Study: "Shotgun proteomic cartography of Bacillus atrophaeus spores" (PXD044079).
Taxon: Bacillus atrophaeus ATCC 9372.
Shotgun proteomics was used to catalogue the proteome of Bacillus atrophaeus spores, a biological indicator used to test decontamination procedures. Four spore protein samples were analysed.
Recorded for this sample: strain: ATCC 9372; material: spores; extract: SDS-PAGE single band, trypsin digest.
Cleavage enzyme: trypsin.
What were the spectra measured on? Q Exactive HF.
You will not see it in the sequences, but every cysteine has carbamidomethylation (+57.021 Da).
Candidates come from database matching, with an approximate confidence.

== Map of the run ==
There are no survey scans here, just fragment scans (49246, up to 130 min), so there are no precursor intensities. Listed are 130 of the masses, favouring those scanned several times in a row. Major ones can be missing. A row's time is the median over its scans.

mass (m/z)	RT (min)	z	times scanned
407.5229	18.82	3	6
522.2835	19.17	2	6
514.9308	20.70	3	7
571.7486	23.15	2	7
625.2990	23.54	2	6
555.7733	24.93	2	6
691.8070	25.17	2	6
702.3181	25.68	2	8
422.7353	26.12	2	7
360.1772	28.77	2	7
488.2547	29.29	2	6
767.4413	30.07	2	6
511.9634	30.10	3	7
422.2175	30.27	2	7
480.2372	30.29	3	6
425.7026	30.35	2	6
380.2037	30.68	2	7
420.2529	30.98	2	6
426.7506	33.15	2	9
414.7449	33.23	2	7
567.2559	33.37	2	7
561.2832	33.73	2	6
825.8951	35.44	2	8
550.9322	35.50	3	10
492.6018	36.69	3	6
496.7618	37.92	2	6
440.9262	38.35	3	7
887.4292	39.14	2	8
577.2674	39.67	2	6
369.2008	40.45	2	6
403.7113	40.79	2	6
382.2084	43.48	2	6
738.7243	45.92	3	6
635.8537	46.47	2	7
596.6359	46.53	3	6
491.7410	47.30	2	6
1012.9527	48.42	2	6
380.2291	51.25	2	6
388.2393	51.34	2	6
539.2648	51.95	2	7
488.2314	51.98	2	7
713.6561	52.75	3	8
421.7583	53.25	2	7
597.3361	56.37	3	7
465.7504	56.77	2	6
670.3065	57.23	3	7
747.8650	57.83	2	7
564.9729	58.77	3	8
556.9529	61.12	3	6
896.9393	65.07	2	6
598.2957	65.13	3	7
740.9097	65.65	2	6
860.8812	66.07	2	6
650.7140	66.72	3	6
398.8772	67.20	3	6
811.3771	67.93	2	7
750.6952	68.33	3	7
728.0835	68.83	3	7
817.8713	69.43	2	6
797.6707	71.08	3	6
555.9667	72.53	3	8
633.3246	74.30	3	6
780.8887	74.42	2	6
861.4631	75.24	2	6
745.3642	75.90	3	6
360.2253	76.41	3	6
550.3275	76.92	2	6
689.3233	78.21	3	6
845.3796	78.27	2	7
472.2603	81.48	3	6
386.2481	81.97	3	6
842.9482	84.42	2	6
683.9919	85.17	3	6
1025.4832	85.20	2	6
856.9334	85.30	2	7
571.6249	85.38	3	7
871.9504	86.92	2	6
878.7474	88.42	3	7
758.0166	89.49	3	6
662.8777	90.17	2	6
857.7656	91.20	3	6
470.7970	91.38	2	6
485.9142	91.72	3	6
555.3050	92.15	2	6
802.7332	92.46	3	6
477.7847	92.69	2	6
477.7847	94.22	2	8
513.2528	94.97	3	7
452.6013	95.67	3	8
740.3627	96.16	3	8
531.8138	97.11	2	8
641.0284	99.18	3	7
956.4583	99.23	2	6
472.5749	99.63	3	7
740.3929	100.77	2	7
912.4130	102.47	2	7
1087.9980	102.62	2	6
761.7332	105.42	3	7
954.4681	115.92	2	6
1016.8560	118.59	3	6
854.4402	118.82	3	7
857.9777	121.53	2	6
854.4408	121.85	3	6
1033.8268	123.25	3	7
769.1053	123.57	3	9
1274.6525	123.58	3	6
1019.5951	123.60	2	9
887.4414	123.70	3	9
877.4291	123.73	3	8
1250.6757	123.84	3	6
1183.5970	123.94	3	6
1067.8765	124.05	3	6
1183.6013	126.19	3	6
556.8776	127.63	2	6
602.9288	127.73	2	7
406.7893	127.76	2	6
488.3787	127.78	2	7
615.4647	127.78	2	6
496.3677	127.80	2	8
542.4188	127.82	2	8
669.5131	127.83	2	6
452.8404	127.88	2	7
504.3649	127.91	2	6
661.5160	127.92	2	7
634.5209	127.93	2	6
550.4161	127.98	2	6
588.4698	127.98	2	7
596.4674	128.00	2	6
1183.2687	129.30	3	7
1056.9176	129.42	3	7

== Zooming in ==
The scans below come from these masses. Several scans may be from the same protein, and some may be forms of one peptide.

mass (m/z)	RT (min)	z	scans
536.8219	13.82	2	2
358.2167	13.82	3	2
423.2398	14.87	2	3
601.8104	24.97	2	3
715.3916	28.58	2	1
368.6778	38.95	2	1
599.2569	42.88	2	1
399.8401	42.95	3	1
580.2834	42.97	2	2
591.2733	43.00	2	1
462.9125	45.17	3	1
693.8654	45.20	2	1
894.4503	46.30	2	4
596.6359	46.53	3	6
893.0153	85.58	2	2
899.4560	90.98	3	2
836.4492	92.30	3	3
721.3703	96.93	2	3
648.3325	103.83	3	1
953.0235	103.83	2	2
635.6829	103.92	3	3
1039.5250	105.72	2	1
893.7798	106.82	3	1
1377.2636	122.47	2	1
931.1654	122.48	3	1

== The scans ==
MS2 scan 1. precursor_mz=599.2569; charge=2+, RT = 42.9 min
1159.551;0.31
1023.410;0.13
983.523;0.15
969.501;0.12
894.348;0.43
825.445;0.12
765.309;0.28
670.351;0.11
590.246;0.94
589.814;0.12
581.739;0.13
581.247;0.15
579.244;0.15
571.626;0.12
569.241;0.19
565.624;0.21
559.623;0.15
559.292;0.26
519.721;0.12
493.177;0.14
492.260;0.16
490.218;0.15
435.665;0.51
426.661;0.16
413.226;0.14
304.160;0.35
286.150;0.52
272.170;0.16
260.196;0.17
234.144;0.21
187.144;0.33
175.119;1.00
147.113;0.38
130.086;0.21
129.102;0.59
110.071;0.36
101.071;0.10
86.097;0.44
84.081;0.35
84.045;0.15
Match: VLDVNEGEER and a calcium ion in place of two protons (+37.947 Da), position not fixed by the fragments
Certainty: probable
Ion assignments: imm. E-H2O (84.05), imm. L/I (86.10), y1 (175.12), y2-H2O (286.15), y2 (304.16), y4 (490.22), y8++ (493.18), b5 (579.24), precursor-H2O++ (590.25), b7 (765.31), b8 (894.35)

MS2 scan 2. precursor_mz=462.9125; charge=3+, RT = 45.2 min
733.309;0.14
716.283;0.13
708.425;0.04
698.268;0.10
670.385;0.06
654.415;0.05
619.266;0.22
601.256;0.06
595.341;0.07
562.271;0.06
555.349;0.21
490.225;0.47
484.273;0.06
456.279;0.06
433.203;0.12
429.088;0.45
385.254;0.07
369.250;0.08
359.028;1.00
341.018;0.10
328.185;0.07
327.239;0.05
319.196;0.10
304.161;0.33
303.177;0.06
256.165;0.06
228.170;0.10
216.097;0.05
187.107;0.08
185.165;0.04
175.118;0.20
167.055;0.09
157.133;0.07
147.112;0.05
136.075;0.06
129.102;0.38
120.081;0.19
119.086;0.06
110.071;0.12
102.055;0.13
Against scan 1, the neutral mass is about 189.22 Da heavier. Recurring here: scan 1's y1, y2 and y4.
Match: VKVLDVNEGEER
Certainty: confident
Ion assignments: imm. E (102.06), y1 (175.12), b2 (228.17), y2 (304.16), b6-NH3++ (319.20), b3 (327.24), int(VLD) (328.19), y3 (433.20), int(KVLD) (456.28), y4 (490.23), b5 (555.35), y5-H2O (601.26), y5 (619.27), b6 (654.42), y6-NH3 (716.28), y6 (733.31)

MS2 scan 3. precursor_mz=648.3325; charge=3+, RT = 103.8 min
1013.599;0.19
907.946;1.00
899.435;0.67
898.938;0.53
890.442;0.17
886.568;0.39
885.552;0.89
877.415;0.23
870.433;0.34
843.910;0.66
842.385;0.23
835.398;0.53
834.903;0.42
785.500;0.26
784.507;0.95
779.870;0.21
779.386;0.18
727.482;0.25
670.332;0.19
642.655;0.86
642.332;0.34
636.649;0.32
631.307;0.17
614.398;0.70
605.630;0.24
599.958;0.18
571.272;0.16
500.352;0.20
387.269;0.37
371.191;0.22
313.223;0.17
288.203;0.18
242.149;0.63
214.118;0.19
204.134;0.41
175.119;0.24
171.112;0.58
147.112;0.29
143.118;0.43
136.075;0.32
Match: not identified

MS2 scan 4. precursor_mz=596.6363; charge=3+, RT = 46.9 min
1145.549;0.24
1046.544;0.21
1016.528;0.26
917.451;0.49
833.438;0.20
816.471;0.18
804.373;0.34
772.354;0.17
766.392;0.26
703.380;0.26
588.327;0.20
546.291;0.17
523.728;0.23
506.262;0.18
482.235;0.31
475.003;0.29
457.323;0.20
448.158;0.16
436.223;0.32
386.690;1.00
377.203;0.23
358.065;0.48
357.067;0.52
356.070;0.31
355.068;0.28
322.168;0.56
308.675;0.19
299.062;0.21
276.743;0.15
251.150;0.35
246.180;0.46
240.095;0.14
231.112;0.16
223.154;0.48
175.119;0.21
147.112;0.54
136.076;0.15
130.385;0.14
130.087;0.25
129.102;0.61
Match: HIGTPHEVLEEGQDVK
Certainty: confident
Ion assignments: y1-H2O (129.10), y1-NH3 (130.09), y1 (147.11), a2 (223.15), y2 (246.18), b2 (251.15), b6++ (322.17), b7++ (386.69), b8++ (436.22), y5 (546.29), y7 (804.37), y8 (917.45), y9 (1016.53)

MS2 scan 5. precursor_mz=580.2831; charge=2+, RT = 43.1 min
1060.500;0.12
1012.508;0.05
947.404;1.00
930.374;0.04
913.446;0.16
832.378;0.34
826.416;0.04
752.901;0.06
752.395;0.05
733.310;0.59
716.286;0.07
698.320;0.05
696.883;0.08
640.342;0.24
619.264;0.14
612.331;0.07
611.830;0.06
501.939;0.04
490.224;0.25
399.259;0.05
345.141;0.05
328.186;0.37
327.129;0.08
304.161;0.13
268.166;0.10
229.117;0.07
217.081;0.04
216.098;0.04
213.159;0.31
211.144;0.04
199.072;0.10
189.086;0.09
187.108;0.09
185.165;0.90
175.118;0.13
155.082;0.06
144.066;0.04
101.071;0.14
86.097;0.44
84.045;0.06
Compared with scan 1, this peptide measures about 37.95 Da lighter. Recurring here: that scan's y1, y2 and y4.
Match: VLDVNEGEER
Certainty: confident
Ion assignments: imm. E-H2O (84.05), imm. L/I (86.10), y1 (175.12), a2 (185.17), b2 (213.16), int(LD) (229.12), y2 (304.16), b3 (328.19), y4 (490.22), y5 (619.26), y6-NH3 (716.29), y6 (733.31), y7 (832.38), y8-NH3 (930.37), y8 (947.40)
Likely co-fragmented peptide: DTQIGPLVSKEQHER/3 at m/z 579.64, with b2 (217.08), b3 (345.14), y5 (698.32), y6 (826.42), y7 (913.45), y8 (1012.51)

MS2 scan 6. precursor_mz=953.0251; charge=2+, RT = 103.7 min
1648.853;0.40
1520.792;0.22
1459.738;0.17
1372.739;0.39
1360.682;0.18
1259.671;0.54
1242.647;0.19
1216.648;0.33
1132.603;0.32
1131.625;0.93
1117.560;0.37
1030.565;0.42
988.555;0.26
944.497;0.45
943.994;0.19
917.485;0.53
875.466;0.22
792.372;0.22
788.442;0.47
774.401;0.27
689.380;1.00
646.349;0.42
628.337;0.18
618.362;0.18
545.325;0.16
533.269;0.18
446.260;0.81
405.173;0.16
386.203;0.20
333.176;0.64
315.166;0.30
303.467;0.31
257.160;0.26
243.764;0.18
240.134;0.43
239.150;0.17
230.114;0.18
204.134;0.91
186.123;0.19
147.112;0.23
Match: KQEFLQTLEVGSVLEGK
Certainty: confident
Ion assignments: y1 (147.11), y2-H2O (186.12), y2 (204.13), int(QT) (230.11), b2-H2O (239.15), b2-NH3 (240.13), b2 (257.16), y3-H2O (315.17), y3 (333.18), b3 (386.20), int(QEF) (405.17), y4 (446.26), b4 (533.27), y5 (545.33), a5 (618.36), b5-H2O (628.34), b5 (646.35), y7 (689.38), b6 (774.40), y8 (788.44), b7 (875.47), y9 (917.49), precursor-H2O++ (943.99), precursor-NH3++ (944.50), b8 (988.56), y10 (1030.57), b9 (1117.56), y11 (1131.63), b10 (1216.65), y12-NH3 (1242.65), y12 (1259.67), b12 (1360.68), y13 (1372.74), y15 (1648.85)

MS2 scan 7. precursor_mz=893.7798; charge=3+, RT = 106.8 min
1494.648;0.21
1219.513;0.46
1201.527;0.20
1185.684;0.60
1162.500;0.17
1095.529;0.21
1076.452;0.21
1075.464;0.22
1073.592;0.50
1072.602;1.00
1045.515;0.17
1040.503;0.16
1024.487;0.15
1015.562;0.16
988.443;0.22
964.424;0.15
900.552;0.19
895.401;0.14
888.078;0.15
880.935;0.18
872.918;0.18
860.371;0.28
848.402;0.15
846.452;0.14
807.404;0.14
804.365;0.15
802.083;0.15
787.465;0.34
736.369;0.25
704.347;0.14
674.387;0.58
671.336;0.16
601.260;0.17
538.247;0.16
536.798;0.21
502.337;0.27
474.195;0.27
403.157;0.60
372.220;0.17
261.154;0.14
Match: (-17.03)-QYQAKEEQSSGFQLGDLIGDKLNK
Certainty: confident
Ion assignments: y2 (261.15), b3 (403.16), b4 (474.20), y4 (502.34), y10++ (536.80), b9++ (538.25), b11-H2O++ (601.26), y6 (674.39), y7 (787.47), b14++ (804.37), y16++ (846.45), b7 (860.37), y8 (900.55), b8 (988.44), y9 (1015.56), y10 (1072.60), b9 (1075.46), b10 (1162.50), y11 (1185.68), b11-H2O (1201.53), b11 (1219.51), b13 (1494.65)

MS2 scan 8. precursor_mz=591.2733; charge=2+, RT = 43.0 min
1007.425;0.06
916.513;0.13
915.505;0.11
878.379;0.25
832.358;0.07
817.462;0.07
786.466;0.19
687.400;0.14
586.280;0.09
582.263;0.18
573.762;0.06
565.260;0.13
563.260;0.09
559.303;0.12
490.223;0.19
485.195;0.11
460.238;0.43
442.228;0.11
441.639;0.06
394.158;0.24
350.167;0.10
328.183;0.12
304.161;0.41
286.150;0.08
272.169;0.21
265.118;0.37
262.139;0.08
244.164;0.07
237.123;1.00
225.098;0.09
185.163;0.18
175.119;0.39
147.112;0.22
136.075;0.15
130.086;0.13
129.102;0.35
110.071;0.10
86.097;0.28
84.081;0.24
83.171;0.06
Relative to scan 5, this peptide measures about 21.98 Da heavier. Recurring here: that scan's b3, y1, y2 and y4.
Match: VLDVNEGEER and a sodium ion in place of a proton (+21.982 Da), position not fixed by the fragments
Certainty: probable
Ion assignments: imm. L/I (86.10), y1 (175.12), a2 (185.16), y2-H2O (286.15), y2 (304.16), b3 (328.18), int(LDVN) (442.23), y8++ (485.20), y4 (490.22), precursor-H2O++ (582.26), b8 (878.38), b9 (1007.43)

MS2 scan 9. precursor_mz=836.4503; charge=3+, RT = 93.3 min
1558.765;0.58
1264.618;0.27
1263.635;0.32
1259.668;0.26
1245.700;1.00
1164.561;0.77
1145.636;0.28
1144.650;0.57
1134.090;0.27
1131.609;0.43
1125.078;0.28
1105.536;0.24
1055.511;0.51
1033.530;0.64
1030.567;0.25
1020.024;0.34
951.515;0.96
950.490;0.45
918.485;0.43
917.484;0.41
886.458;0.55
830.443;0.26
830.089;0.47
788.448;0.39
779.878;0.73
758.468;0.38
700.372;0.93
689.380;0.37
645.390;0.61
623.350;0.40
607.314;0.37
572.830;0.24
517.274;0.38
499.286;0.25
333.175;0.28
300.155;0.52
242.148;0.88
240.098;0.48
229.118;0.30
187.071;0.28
Match: EQTNKKQEFLQTLEVGSVLEGK selected as M+2
Certainty: probable
Ion assignments: b2-H2O (240.10), y3 (333.18), y7 (689.38), y8 (788.45), precursor-NH3+++ (830.09), y9 (917.48), y9 isotope (918.49), y10 (1030.57), y11 (1131.61), y12 (1259.67)

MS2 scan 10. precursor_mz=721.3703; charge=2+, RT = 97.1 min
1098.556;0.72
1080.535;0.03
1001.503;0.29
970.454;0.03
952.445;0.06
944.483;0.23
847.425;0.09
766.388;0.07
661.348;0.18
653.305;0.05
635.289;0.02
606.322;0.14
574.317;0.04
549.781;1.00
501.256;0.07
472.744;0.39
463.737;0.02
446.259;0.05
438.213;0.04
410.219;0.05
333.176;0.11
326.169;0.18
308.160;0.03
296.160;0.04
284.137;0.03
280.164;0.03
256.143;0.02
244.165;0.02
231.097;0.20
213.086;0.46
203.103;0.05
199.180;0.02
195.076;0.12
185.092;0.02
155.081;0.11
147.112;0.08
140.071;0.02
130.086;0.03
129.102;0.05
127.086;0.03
Match: ETLPGPWSQIGEK
Certainty: confident
Ion assignments: int(PG-CO) (127.09), y1-H2O (129.10), y1-NH3 (130.09), y1 (147.11), int(PG) (155.08), a2 (203.10), b2-H2O (213.09), b2 (231.10), int(PW-CO) (256.14), int(PW) (284.14), b3-H2O (326.17), y3 (333.18), int(PGPW) (438.21), y4 (446.26), y8-H2O++ (463.74), y8++ (472.74), y9++ (501.26), y10++ (549.78), y5 (574.32), y11++ (606.32), int(PGPWSQ) (653.31), y6 (661.35), y7 (847.43), y8 (944.48), y9 (1001.50), y10-H2O (1080.54), y10 (1098.56)

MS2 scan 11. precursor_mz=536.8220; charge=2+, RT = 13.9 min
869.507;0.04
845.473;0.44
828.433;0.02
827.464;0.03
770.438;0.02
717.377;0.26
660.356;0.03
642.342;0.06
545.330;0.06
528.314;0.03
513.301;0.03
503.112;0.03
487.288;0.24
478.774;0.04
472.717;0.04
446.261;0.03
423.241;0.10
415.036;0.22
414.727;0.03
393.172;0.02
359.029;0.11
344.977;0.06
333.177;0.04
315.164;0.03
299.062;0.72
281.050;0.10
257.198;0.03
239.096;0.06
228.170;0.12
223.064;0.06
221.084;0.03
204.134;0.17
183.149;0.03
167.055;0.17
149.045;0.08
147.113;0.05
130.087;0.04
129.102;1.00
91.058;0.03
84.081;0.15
Match: VKKGDVLEGK
Certainty: confident
Ion assignments: imm. K-NH3 (84.08), y1-H2O (129.10), y1-NH3 (130.09), y1 (147.11), y2 (204.13), b2 (228.17), y3-H2O (315.16), y3 (333.18), y8-NH3++ (414.73), y8++ (423.24), y4 (446.26), y9-NH3++ (478.77), y9++ (487.29), b5 (528.31), y5 (545.33), y6-H2O (642.34), y6 (660.36), y7 (717.38), y8-H2O (827.46), y8 (845.47), b8 (869.51)

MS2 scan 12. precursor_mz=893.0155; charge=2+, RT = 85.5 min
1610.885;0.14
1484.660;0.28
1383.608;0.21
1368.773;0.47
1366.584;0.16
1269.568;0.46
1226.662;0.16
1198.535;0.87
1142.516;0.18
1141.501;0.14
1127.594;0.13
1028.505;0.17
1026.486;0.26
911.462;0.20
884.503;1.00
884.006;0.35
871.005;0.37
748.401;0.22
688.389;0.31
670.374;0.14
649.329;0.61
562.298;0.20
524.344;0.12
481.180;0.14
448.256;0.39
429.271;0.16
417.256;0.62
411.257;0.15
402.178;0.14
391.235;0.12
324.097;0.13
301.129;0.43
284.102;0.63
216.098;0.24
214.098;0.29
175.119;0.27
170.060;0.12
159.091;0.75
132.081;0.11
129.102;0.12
Match: TLTLIVVELDRDKNR
Certainty: probable
Ion assignments: y1 (175.12), b4-H2O (411.26), y3 (417.26), b4 (429.27), b5-H2O (524.34), y5-H2O (670.37), y5 (688.39), precursor-H2O++ (884.01), precursor-NH3++ (884.50), y8-NH3 (1028.51), b12 (1368.77)
Likely co-fragmented peptide: WNTNAGDDYVSNGPFK/2 at m/z 892.90, with b2 (301.13), y3 (391.24), b3 (402.18), y4 (448.26), y5 (562.30), y6 (649.33), y7 (748.40), y8 (911.46), y9 (1026.49), y11 (1198.54), y12 (1269.57), y13 (1383.61), y14 (1484.66)

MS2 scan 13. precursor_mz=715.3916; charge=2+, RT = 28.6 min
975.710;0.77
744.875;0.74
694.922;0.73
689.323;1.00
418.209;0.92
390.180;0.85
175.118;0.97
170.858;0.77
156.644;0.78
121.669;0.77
Match: VKVLSVDRDNER
Certainty: probable
Ion assignments: y1 (175.12), y3 (418.21), y5 (689.32)

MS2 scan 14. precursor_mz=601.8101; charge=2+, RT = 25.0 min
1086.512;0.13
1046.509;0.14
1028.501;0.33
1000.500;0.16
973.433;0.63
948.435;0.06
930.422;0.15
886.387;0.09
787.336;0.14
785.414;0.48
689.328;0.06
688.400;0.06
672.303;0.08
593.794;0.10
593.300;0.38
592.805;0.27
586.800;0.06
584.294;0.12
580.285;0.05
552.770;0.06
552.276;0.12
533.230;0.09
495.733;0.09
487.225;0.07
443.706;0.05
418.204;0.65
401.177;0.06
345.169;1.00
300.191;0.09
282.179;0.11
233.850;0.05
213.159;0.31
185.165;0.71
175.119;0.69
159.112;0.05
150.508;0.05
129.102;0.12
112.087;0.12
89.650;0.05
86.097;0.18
Compared with scan 13, this peptide measures about 227.16 Da lighter. Recurring here: scan 13's y1, y3 and y5.
Match: VLSVDRDNER
Certainty: confident
Ion assignments: imm. L/I (86.10), imm. R-NH3 (112.09), y1 (175.12), a2 (185.17), b2 (213.16), b3-H2O (282.18), b3 (300.19), y5++ (345.17), y3-NH3 (401.18), y3 (418.20), y7-NH3++ (443.71), y8++ (495.73), y4 (533.23), y9++ (552.28), precursor-H2O++ (592.81), precursor-NH3++ (593.30), y5-NH3 (672.30), y5 (689.33), b7 (785.41), y6-NH3 (787.34), y8-NH3 (973.43), a9 (1000.50), b9 (1028.50), y9-NH3 (1086.51)

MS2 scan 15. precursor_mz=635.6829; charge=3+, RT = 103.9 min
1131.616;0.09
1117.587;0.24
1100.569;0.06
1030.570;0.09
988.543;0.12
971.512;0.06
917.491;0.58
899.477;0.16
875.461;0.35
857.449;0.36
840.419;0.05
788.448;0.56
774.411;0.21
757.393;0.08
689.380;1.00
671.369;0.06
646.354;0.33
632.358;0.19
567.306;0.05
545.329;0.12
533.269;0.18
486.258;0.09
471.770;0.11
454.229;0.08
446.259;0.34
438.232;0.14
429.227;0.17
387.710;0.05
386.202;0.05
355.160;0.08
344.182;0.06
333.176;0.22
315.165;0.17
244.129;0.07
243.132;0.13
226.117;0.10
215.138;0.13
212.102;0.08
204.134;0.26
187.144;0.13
The same neutral mass as scan 6, at another charge and at about the same time. The peaks in common include that scan's y3, y4, y5, y7, y8, y9, y10 and y11.
Match: KQEFLQTLEVGSVLEGK
Certainty: confident
Ion assignments: int(TL-CO) (187.14), y2 (204.13), int(TL) (215.14), int(VGS-H2O) (226.12), int(LE) (243.13), int(VGS) (244.13), y3-H2O (315.17), y3 (333.18), int(TLE) (344.18), b3 (386.20), b6++ (387.71), b7++ (438.23), y4 (446.26), b8-NH3++ (486.26), b4 (533.27), y5 (545.33), y6 (632.36), b5 (646.35), y7-H2O (671.37), y7 (689.38), b6-NH3 (757.39), b6 (774.41), y8 (788.45), b7-H2O (857.45), b7 (875.46), y9-H2O (899.48), y9 (917.49), b8-NH3 (971.51), b8 (988.54), y10 (1030.57), b9 (1117.59), y11 (1131.62)

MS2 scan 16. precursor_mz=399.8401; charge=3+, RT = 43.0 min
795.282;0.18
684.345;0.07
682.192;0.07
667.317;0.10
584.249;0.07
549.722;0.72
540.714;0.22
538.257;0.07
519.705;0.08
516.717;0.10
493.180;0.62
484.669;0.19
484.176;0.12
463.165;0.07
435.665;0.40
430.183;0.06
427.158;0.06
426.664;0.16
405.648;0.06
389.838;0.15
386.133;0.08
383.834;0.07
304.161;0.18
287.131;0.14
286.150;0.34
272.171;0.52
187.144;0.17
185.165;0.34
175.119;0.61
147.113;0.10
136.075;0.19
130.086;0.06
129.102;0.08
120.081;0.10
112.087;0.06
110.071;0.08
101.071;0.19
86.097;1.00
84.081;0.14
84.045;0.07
The same neutral mass as scan 1, at another charge and at about the same time. A modification may sit on another residue here, which would move the fragments between the two sites. The peaks in common include that scan's y1, y2 and y8++.
Match: VLDVNEGEER + a calcium ion in place of two protons (+37.947 Da) (site open)
Certainty: probable
Ion assignments: imm. E-H2O (84.05), imm. L/I (86.10), imm. R-NH3 (112.09), y1 (175.12), a2 (185.17), y2-H2O (286.15), y2 (304.16), y6++ (386.13), y7-H2O++ (426.66), y7-NH3++ (427.16), y7++ (435.67), y8-H2O++ (484.18), y8-NH3++ (484.67), y8++ (493.18), y9-H2O++ (540.71), y9++ (549.72)

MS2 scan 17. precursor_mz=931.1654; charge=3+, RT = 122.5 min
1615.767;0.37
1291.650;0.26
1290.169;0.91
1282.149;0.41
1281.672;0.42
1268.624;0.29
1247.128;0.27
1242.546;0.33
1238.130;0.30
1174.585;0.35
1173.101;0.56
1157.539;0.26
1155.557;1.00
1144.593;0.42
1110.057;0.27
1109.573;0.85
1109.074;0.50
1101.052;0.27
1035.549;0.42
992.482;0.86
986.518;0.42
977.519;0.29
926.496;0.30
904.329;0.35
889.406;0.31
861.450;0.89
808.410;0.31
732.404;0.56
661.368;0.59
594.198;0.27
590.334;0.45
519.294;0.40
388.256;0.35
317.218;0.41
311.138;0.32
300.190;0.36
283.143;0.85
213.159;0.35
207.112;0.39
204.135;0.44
Match: LVSFGAFVEILPGVEGLVHISQISNK + a potassium ion in place of a proton (+37.956 Da) (site open)
Certainty: possible
Ion assignments: b2 (213.16), b3 (300.19), y15++ (808.41), y8 (926.50), y18-NH3++ (977.52), y19++ (1035.55), y20++ (1109.07), y20++ isotope (1109.57), y21++ (1144.59), y22++ (1173.10), y23-NH3++ (1238.13), y24-NH3++ (1281.67), y24++ (1290.17)

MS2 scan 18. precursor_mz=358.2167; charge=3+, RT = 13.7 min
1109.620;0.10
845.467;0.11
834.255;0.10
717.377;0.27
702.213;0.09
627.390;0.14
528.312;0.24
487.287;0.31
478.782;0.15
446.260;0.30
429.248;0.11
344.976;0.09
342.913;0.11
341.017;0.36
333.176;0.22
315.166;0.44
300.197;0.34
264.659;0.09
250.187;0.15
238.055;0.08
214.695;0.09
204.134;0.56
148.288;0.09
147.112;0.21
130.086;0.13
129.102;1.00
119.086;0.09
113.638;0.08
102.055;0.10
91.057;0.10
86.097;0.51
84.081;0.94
Same neutral mass as scan 11, at another charge and at about the same time. The peaks in common include scan 11's b5, y1, y2, y3, y4, y7, y8 and y9++.
Match: VKKGDVLEGK
Certainty: confident
Ion assignments: imm. K-NH3 (84.08), imm. L/I (86.10), imm. E (102.06), y1-H2O (129.10), y1-NH3 (130.09), y1 (147.11), y2 (204.13), b5++ (264.66), y3-H2O (315.17), y3 (333.18), y4 (446.26), y9++ (487.29), b5 (528.31), y7 (717.38), y8 (845.47)

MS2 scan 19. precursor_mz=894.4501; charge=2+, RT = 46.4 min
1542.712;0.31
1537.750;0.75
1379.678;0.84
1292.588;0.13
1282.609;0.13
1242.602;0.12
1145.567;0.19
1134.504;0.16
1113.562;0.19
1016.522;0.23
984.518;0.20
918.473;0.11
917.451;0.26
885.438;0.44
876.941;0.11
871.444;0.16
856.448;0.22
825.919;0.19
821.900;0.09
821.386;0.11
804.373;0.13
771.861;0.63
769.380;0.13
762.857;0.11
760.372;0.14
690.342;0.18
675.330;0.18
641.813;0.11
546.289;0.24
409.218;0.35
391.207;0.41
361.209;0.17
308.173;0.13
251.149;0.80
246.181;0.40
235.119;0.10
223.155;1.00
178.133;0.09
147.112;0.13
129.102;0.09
Same neutral mass as scan 4, at another charge. The peaks in common include that scan's b2, y1, y2, y5, y7, y8 and y9.
Match: HIGTPHEVLEEGQDVK
Certainty: confident
Ion assignments: y1-H2O (129.10), y1 (147.11), a2 (223.16), int(PH) (235.12), y2 (246.18), b2 (251.15), b3 (308.17), y3 (361.21), b4-H2O (391.21), b4 (409.22), y5 (546.29), y11++ (641.81), y6 (675.33), y12++ (690.34), y14-H2O++ (760.37), b14-H2O++ (762.86), y14++ (769.38), b14++ (771.86), y7 (804.37), b15++ (821.39), y15++ (825.92), b8 (871.44), precursor-H2O++ (885.44), y8 (917.45), b9 (984.52), y9 (1016.52), b10 (1113.56), y10 (1145.57), b11 (1242.60), y11 (1282.61), y12 (1379.68), y14 (1537.75), b14 (1542.71)

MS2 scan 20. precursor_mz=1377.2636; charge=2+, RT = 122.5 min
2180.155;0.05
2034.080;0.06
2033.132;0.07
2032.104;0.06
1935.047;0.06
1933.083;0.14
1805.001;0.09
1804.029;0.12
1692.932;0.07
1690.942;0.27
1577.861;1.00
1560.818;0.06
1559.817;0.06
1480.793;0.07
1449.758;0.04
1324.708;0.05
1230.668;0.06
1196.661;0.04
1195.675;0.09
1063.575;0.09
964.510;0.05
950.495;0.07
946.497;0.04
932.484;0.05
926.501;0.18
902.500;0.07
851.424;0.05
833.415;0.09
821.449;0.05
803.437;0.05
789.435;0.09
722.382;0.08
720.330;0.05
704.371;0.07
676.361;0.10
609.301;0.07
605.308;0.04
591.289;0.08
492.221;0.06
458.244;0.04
Match: LVSFGAFVEILPGVEGLVHISQISNK
Certainty: probable
Ion assignments: y6 (676.36), b7-H2O (704.37), b7 (722.38), y7 (789.44), b8-H2O (803.44), b8 (821.45), y8 (926.50), b9-H2O (932.48), b9 (950.50), b10 (1063.58), y11 (1195.68), y12 (1324.71), y14 (1480.79), y15-NH3 (1560.82), y15 (1577.86), y16 (1690.94), y17 (1804.03), y18 (1933.08), y19 (2032.10)

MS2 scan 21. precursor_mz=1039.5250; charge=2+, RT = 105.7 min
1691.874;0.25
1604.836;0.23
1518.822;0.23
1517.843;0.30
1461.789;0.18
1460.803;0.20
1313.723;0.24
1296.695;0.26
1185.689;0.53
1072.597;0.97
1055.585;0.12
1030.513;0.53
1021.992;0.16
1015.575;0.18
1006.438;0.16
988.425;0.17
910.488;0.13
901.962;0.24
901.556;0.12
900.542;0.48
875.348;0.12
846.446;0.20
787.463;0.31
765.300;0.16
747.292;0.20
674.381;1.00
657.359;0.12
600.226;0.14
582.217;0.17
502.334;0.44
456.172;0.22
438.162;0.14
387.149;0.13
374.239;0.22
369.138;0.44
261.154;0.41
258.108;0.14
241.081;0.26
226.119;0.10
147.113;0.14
Against scan 7, this peptide measures about 601.28 Da lighter. Shared peaks include that scan's y4, y6, y7, y8, y9, y10, y11 and y16++.
Match: EEQSSGFQLGDLIGDKLNK
Certainty: confident
Ion assignments: y1 (147.11), b2-H2O (241.08), int(EQ) (258.11), y2 (261.15), b3-H2O (369.14), y3 (374.24), b3 (387.15), b4-H2O (456.17), y4 (502.33), b6-H2O (600.23), y6-NH3 (657.36), y6 (674.38), b7-H2O (747.29), b7 (765.30), y7 (787.46), y16++ (846.45), b8-H2O (875.35), y8 (900.54), y17-NH3++ (901.96), y17++ (910.49), b9-H2O (988.43), b9 (1006.44), y9 (1015.58), precursor-H2O++ (1030.51), y10-NH3 (1055.59), y10 (1072.60), y11 (1185.69), y12-NH3 (1296.70), y12 (1313.72), y13 (1460.80), y14 (1517.84), y15 (1604.84), y16 (1691.87)

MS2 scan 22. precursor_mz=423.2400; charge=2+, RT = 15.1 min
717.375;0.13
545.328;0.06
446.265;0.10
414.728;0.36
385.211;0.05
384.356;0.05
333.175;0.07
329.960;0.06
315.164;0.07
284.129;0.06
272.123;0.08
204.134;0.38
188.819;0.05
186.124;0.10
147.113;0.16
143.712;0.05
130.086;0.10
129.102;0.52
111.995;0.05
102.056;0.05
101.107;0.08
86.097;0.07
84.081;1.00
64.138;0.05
Compared with scan 18, this peptide measures about 227.16 Da lighter. Shared peaks include that scan's y1, y2, y3, y4 and y7.
Match: KGDVLEGK
Certainty: confident
Ion assignments: imm. K-NH3 (84.08), imm. L/I (86.10), a1 (101.11), imm. E (102.06), y1-H2O (129.10), y1-NH3 (130.09), y1 (147.11), b2 (186.12), y2 (204.13), int(GDV) (272.12), b3-NH3 (284.13), y3-H2O (315.16), y3 (333.18), int(GDVL) (385.21), precursor-NH3++ (414.73), y4 (446.27), y5 (545.33), y7 (717.38)

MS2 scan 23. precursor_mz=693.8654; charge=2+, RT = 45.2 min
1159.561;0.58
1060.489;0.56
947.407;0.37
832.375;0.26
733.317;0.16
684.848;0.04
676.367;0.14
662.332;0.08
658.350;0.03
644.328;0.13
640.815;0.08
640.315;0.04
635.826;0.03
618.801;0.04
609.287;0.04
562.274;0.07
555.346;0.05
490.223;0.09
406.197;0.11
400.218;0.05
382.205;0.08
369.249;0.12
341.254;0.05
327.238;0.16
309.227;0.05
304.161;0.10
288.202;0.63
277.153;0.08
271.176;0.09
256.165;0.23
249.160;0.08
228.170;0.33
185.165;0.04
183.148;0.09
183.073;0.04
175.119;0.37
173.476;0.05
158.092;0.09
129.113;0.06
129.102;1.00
The same neutral mass as scan 2, in a different charge state and at about the same time. The peaks in common include that scan's b2, b3, b5, y1, y2, y4 and y6.
Match: VKVLDVNEGEER
Certainty: confident
Ion assignments: imm. R (129.11), y1-NH3 (158.09), y1 (175.12), b2 (228.17), y2 (304.16), b3-H2O (309.23), b3 (327.24), int(KVL) (341.25), y4 (490.22), b5 (555.35), y11++ (644.33), precursor-H2O++ (684.85), y6 (733.32), y7 (832.38), y8 (947.41), y9 (1060.49), y10 (1159.56)

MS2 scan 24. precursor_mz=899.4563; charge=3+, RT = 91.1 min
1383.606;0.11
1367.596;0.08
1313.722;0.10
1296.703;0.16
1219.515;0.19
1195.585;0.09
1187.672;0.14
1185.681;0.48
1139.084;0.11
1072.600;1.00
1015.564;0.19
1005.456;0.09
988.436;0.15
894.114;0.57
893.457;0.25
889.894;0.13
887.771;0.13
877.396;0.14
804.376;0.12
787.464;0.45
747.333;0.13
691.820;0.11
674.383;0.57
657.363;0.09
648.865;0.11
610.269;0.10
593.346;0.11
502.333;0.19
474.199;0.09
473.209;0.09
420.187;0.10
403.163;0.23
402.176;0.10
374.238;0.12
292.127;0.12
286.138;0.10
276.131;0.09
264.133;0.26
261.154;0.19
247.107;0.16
Relative to scan 7, the neutral mass is about 17.03 Da heavier. The peaks in common include that scan's y2, y4, y6, y7, y9, y10 and y11. Shifted by that mass: that scan's b3 to 420.19, b7 to 877.40, b8 to 1005.46.
Match: QYQAKEEQSSGFQLGDLIGDKLNK
Certainty: confident
Ion assignments: y2 (261.15), a2 (264.13), int(FQ) (276.13), int(LGD) (286.14), b2 (292.13), y3 (374.24), b3-H2O (402.18), b3-NH3 (403.16), b3 (420.19), b4-H2O (473.21), b4-NH3 (474.20), y4 (502.33), y11++ (593.35), b11-NH3++ (610.27), y12-NH3++ (648.87), y12++ (657.36), y6 (674.38), b13-H2O++ (747.33), y7 (787.46), b14-NH3++ (804.38), b7 (877.40), b16-H2O++ (889.89), precursor-H2O+++ (893.46), b8-NH3 (988.44), b8 (1005.46), y9 (1015.56), y10 (1072.60), y21++ (1139.08), y11 (1185.68), b11-NH3 (1219.52), y12-NH3 (1296.70), y12 (1313.72), b12 (1383.61)

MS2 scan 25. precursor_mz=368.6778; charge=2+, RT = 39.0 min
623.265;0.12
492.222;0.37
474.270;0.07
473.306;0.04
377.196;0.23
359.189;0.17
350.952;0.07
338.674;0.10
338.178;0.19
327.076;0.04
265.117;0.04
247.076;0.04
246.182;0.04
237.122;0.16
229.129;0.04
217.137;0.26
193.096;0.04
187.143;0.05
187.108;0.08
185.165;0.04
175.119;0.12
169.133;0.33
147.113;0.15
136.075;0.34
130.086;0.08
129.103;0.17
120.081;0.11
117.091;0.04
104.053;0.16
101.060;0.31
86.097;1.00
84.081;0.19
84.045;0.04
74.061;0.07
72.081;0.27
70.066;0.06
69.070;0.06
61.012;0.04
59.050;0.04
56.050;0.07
Match: unknown

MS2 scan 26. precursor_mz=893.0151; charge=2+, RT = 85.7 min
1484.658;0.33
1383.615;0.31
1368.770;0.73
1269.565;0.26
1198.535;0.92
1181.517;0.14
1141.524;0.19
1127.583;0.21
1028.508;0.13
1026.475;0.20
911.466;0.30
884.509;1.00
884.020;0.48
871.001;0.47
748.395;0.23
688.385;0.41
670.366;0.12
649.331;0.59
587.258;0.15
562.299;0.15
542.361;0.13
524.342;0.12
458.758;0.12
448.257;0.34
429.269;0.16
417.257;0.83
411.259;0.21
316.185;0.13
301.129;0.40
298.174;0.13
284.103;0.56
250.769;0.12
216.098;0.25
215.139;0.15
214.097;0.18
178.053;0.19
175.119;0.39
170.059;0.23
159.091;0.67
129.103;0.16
The same precursor as scan 12 and at about the same time. The peaks in common include scan 12's b4, b12, y1, y3 and y5.
Match: TLTLIVVELDRDKNR
Certainty: confident
Ion assignments: y1 (175.12), b2 (215.14), b3-H2O (298.17), b3 (316.19), b4-H2O (411.26), y3 (417.26), b4 (429.27), y7++ (458.76), b5-H2O (524.34), b5 (542.36), y5-H2O (670.37), y5 (688.39), precursor-H2O++ (884.02), precursor-NH3++ (884.51), y8-NH3 (1028.51), y9-NH3 (1127.58), b12 (1368.77)
Likely co-fragmented peptide: WNTNAGDDYVSNGPFK/2 at m/z 892.89, with b2 (301.13), y4 (448.26), y5 (562.30), b5 (587.26), y6 (649.33), y7 (748.40), y8 (911.47), y11 (1198.54), y12 (1269.57), y13 (1383.62), y14 (1484.66)

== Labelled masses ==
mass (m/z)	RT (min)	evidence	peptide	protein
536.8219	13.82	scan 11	VKKGDVLEGK	rpsA
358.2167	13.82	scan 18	VKKGDVLEGK	rpsA
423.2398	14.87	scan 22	KGDVLEGK	rpsA
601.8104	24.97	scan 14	VLSVDRDNER	rpsA
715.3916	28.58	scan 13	VKVLSVDRDNER	rpsA
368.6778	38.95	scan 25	unknown	-
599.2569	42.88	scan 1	VLDVNEGEER, carrying a calcium ion in place of two protons (+37.947 Da) at an undetermined site	rpsA
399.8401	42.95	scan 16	VLDVNEGEER plus a calcium ion in place of two protons (+37.947 Da), site not determined	rpsA
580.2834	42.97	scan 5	VLDVNEGEER	rpsA
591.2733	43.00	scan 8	VLDVNEGEER plus a sodium ion in place of a proton (+21.982 Da), site not determined	rpsA
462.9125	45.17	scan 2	VKVLDVNEGEER	rpsA
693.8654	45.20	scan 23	VKVLDVNEGEER	rpsA
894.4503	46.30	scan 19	HIGTPHEVLEEGQDVK	rpsA
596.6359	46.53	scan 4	HIGTPHEVLEEGQDVK	rpsA
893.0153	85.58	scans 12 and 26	TLTLIVVELDRDKNR	rpsA
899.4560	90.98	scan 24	QYQAKEEQSSGFQLGDLIGDKLNK	rpsA
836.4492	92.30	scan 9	EQTNKKQEFLQTLEVGSVLEGK selected as M+2	rpsA
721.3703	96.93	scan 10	ETLPGPWSQIGEK	rpsA
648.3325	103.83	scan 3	unknown	-
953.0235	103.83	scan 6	KQEFLQTLEVGSVLEGK	rpsA
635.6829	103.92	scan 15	KQEFLQTLEVGSVLEGK	rpsA
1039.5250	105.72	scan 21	EEQSSGFQLGDLIGDKLNK	rpsA
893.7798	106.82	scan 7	(-17.03)-QYQAKEEQSSGFQLGDLIGDKLNK	rpsA
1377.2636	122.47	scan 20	LVSFGAFVEILPGVEGLVHISQISNK	rpsA
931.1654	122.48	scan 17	LVSFGAFVEILPGVEGLVHISQISNK with a potassium ion in place of a proton (+37.956 Da) (unlocalised) (only a guess)	rpsA, if the peptide is right

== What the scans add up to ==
- Scans 1, 2, 4, 5, 6, 7, 8, 9, 10, 11, 12, 13, 14, 15, 16, 18, 19, 20, 21, 22, 23, 24 and 26: 14 peptides of 30S ribosomal protein S1 (rpsA, A0ABN3ZBF6). These scans cover residues 147-161, 173-194, 239-250, 257-279, 283-336 and 357-380 of its 382 residues. Scan 17 may belong here too.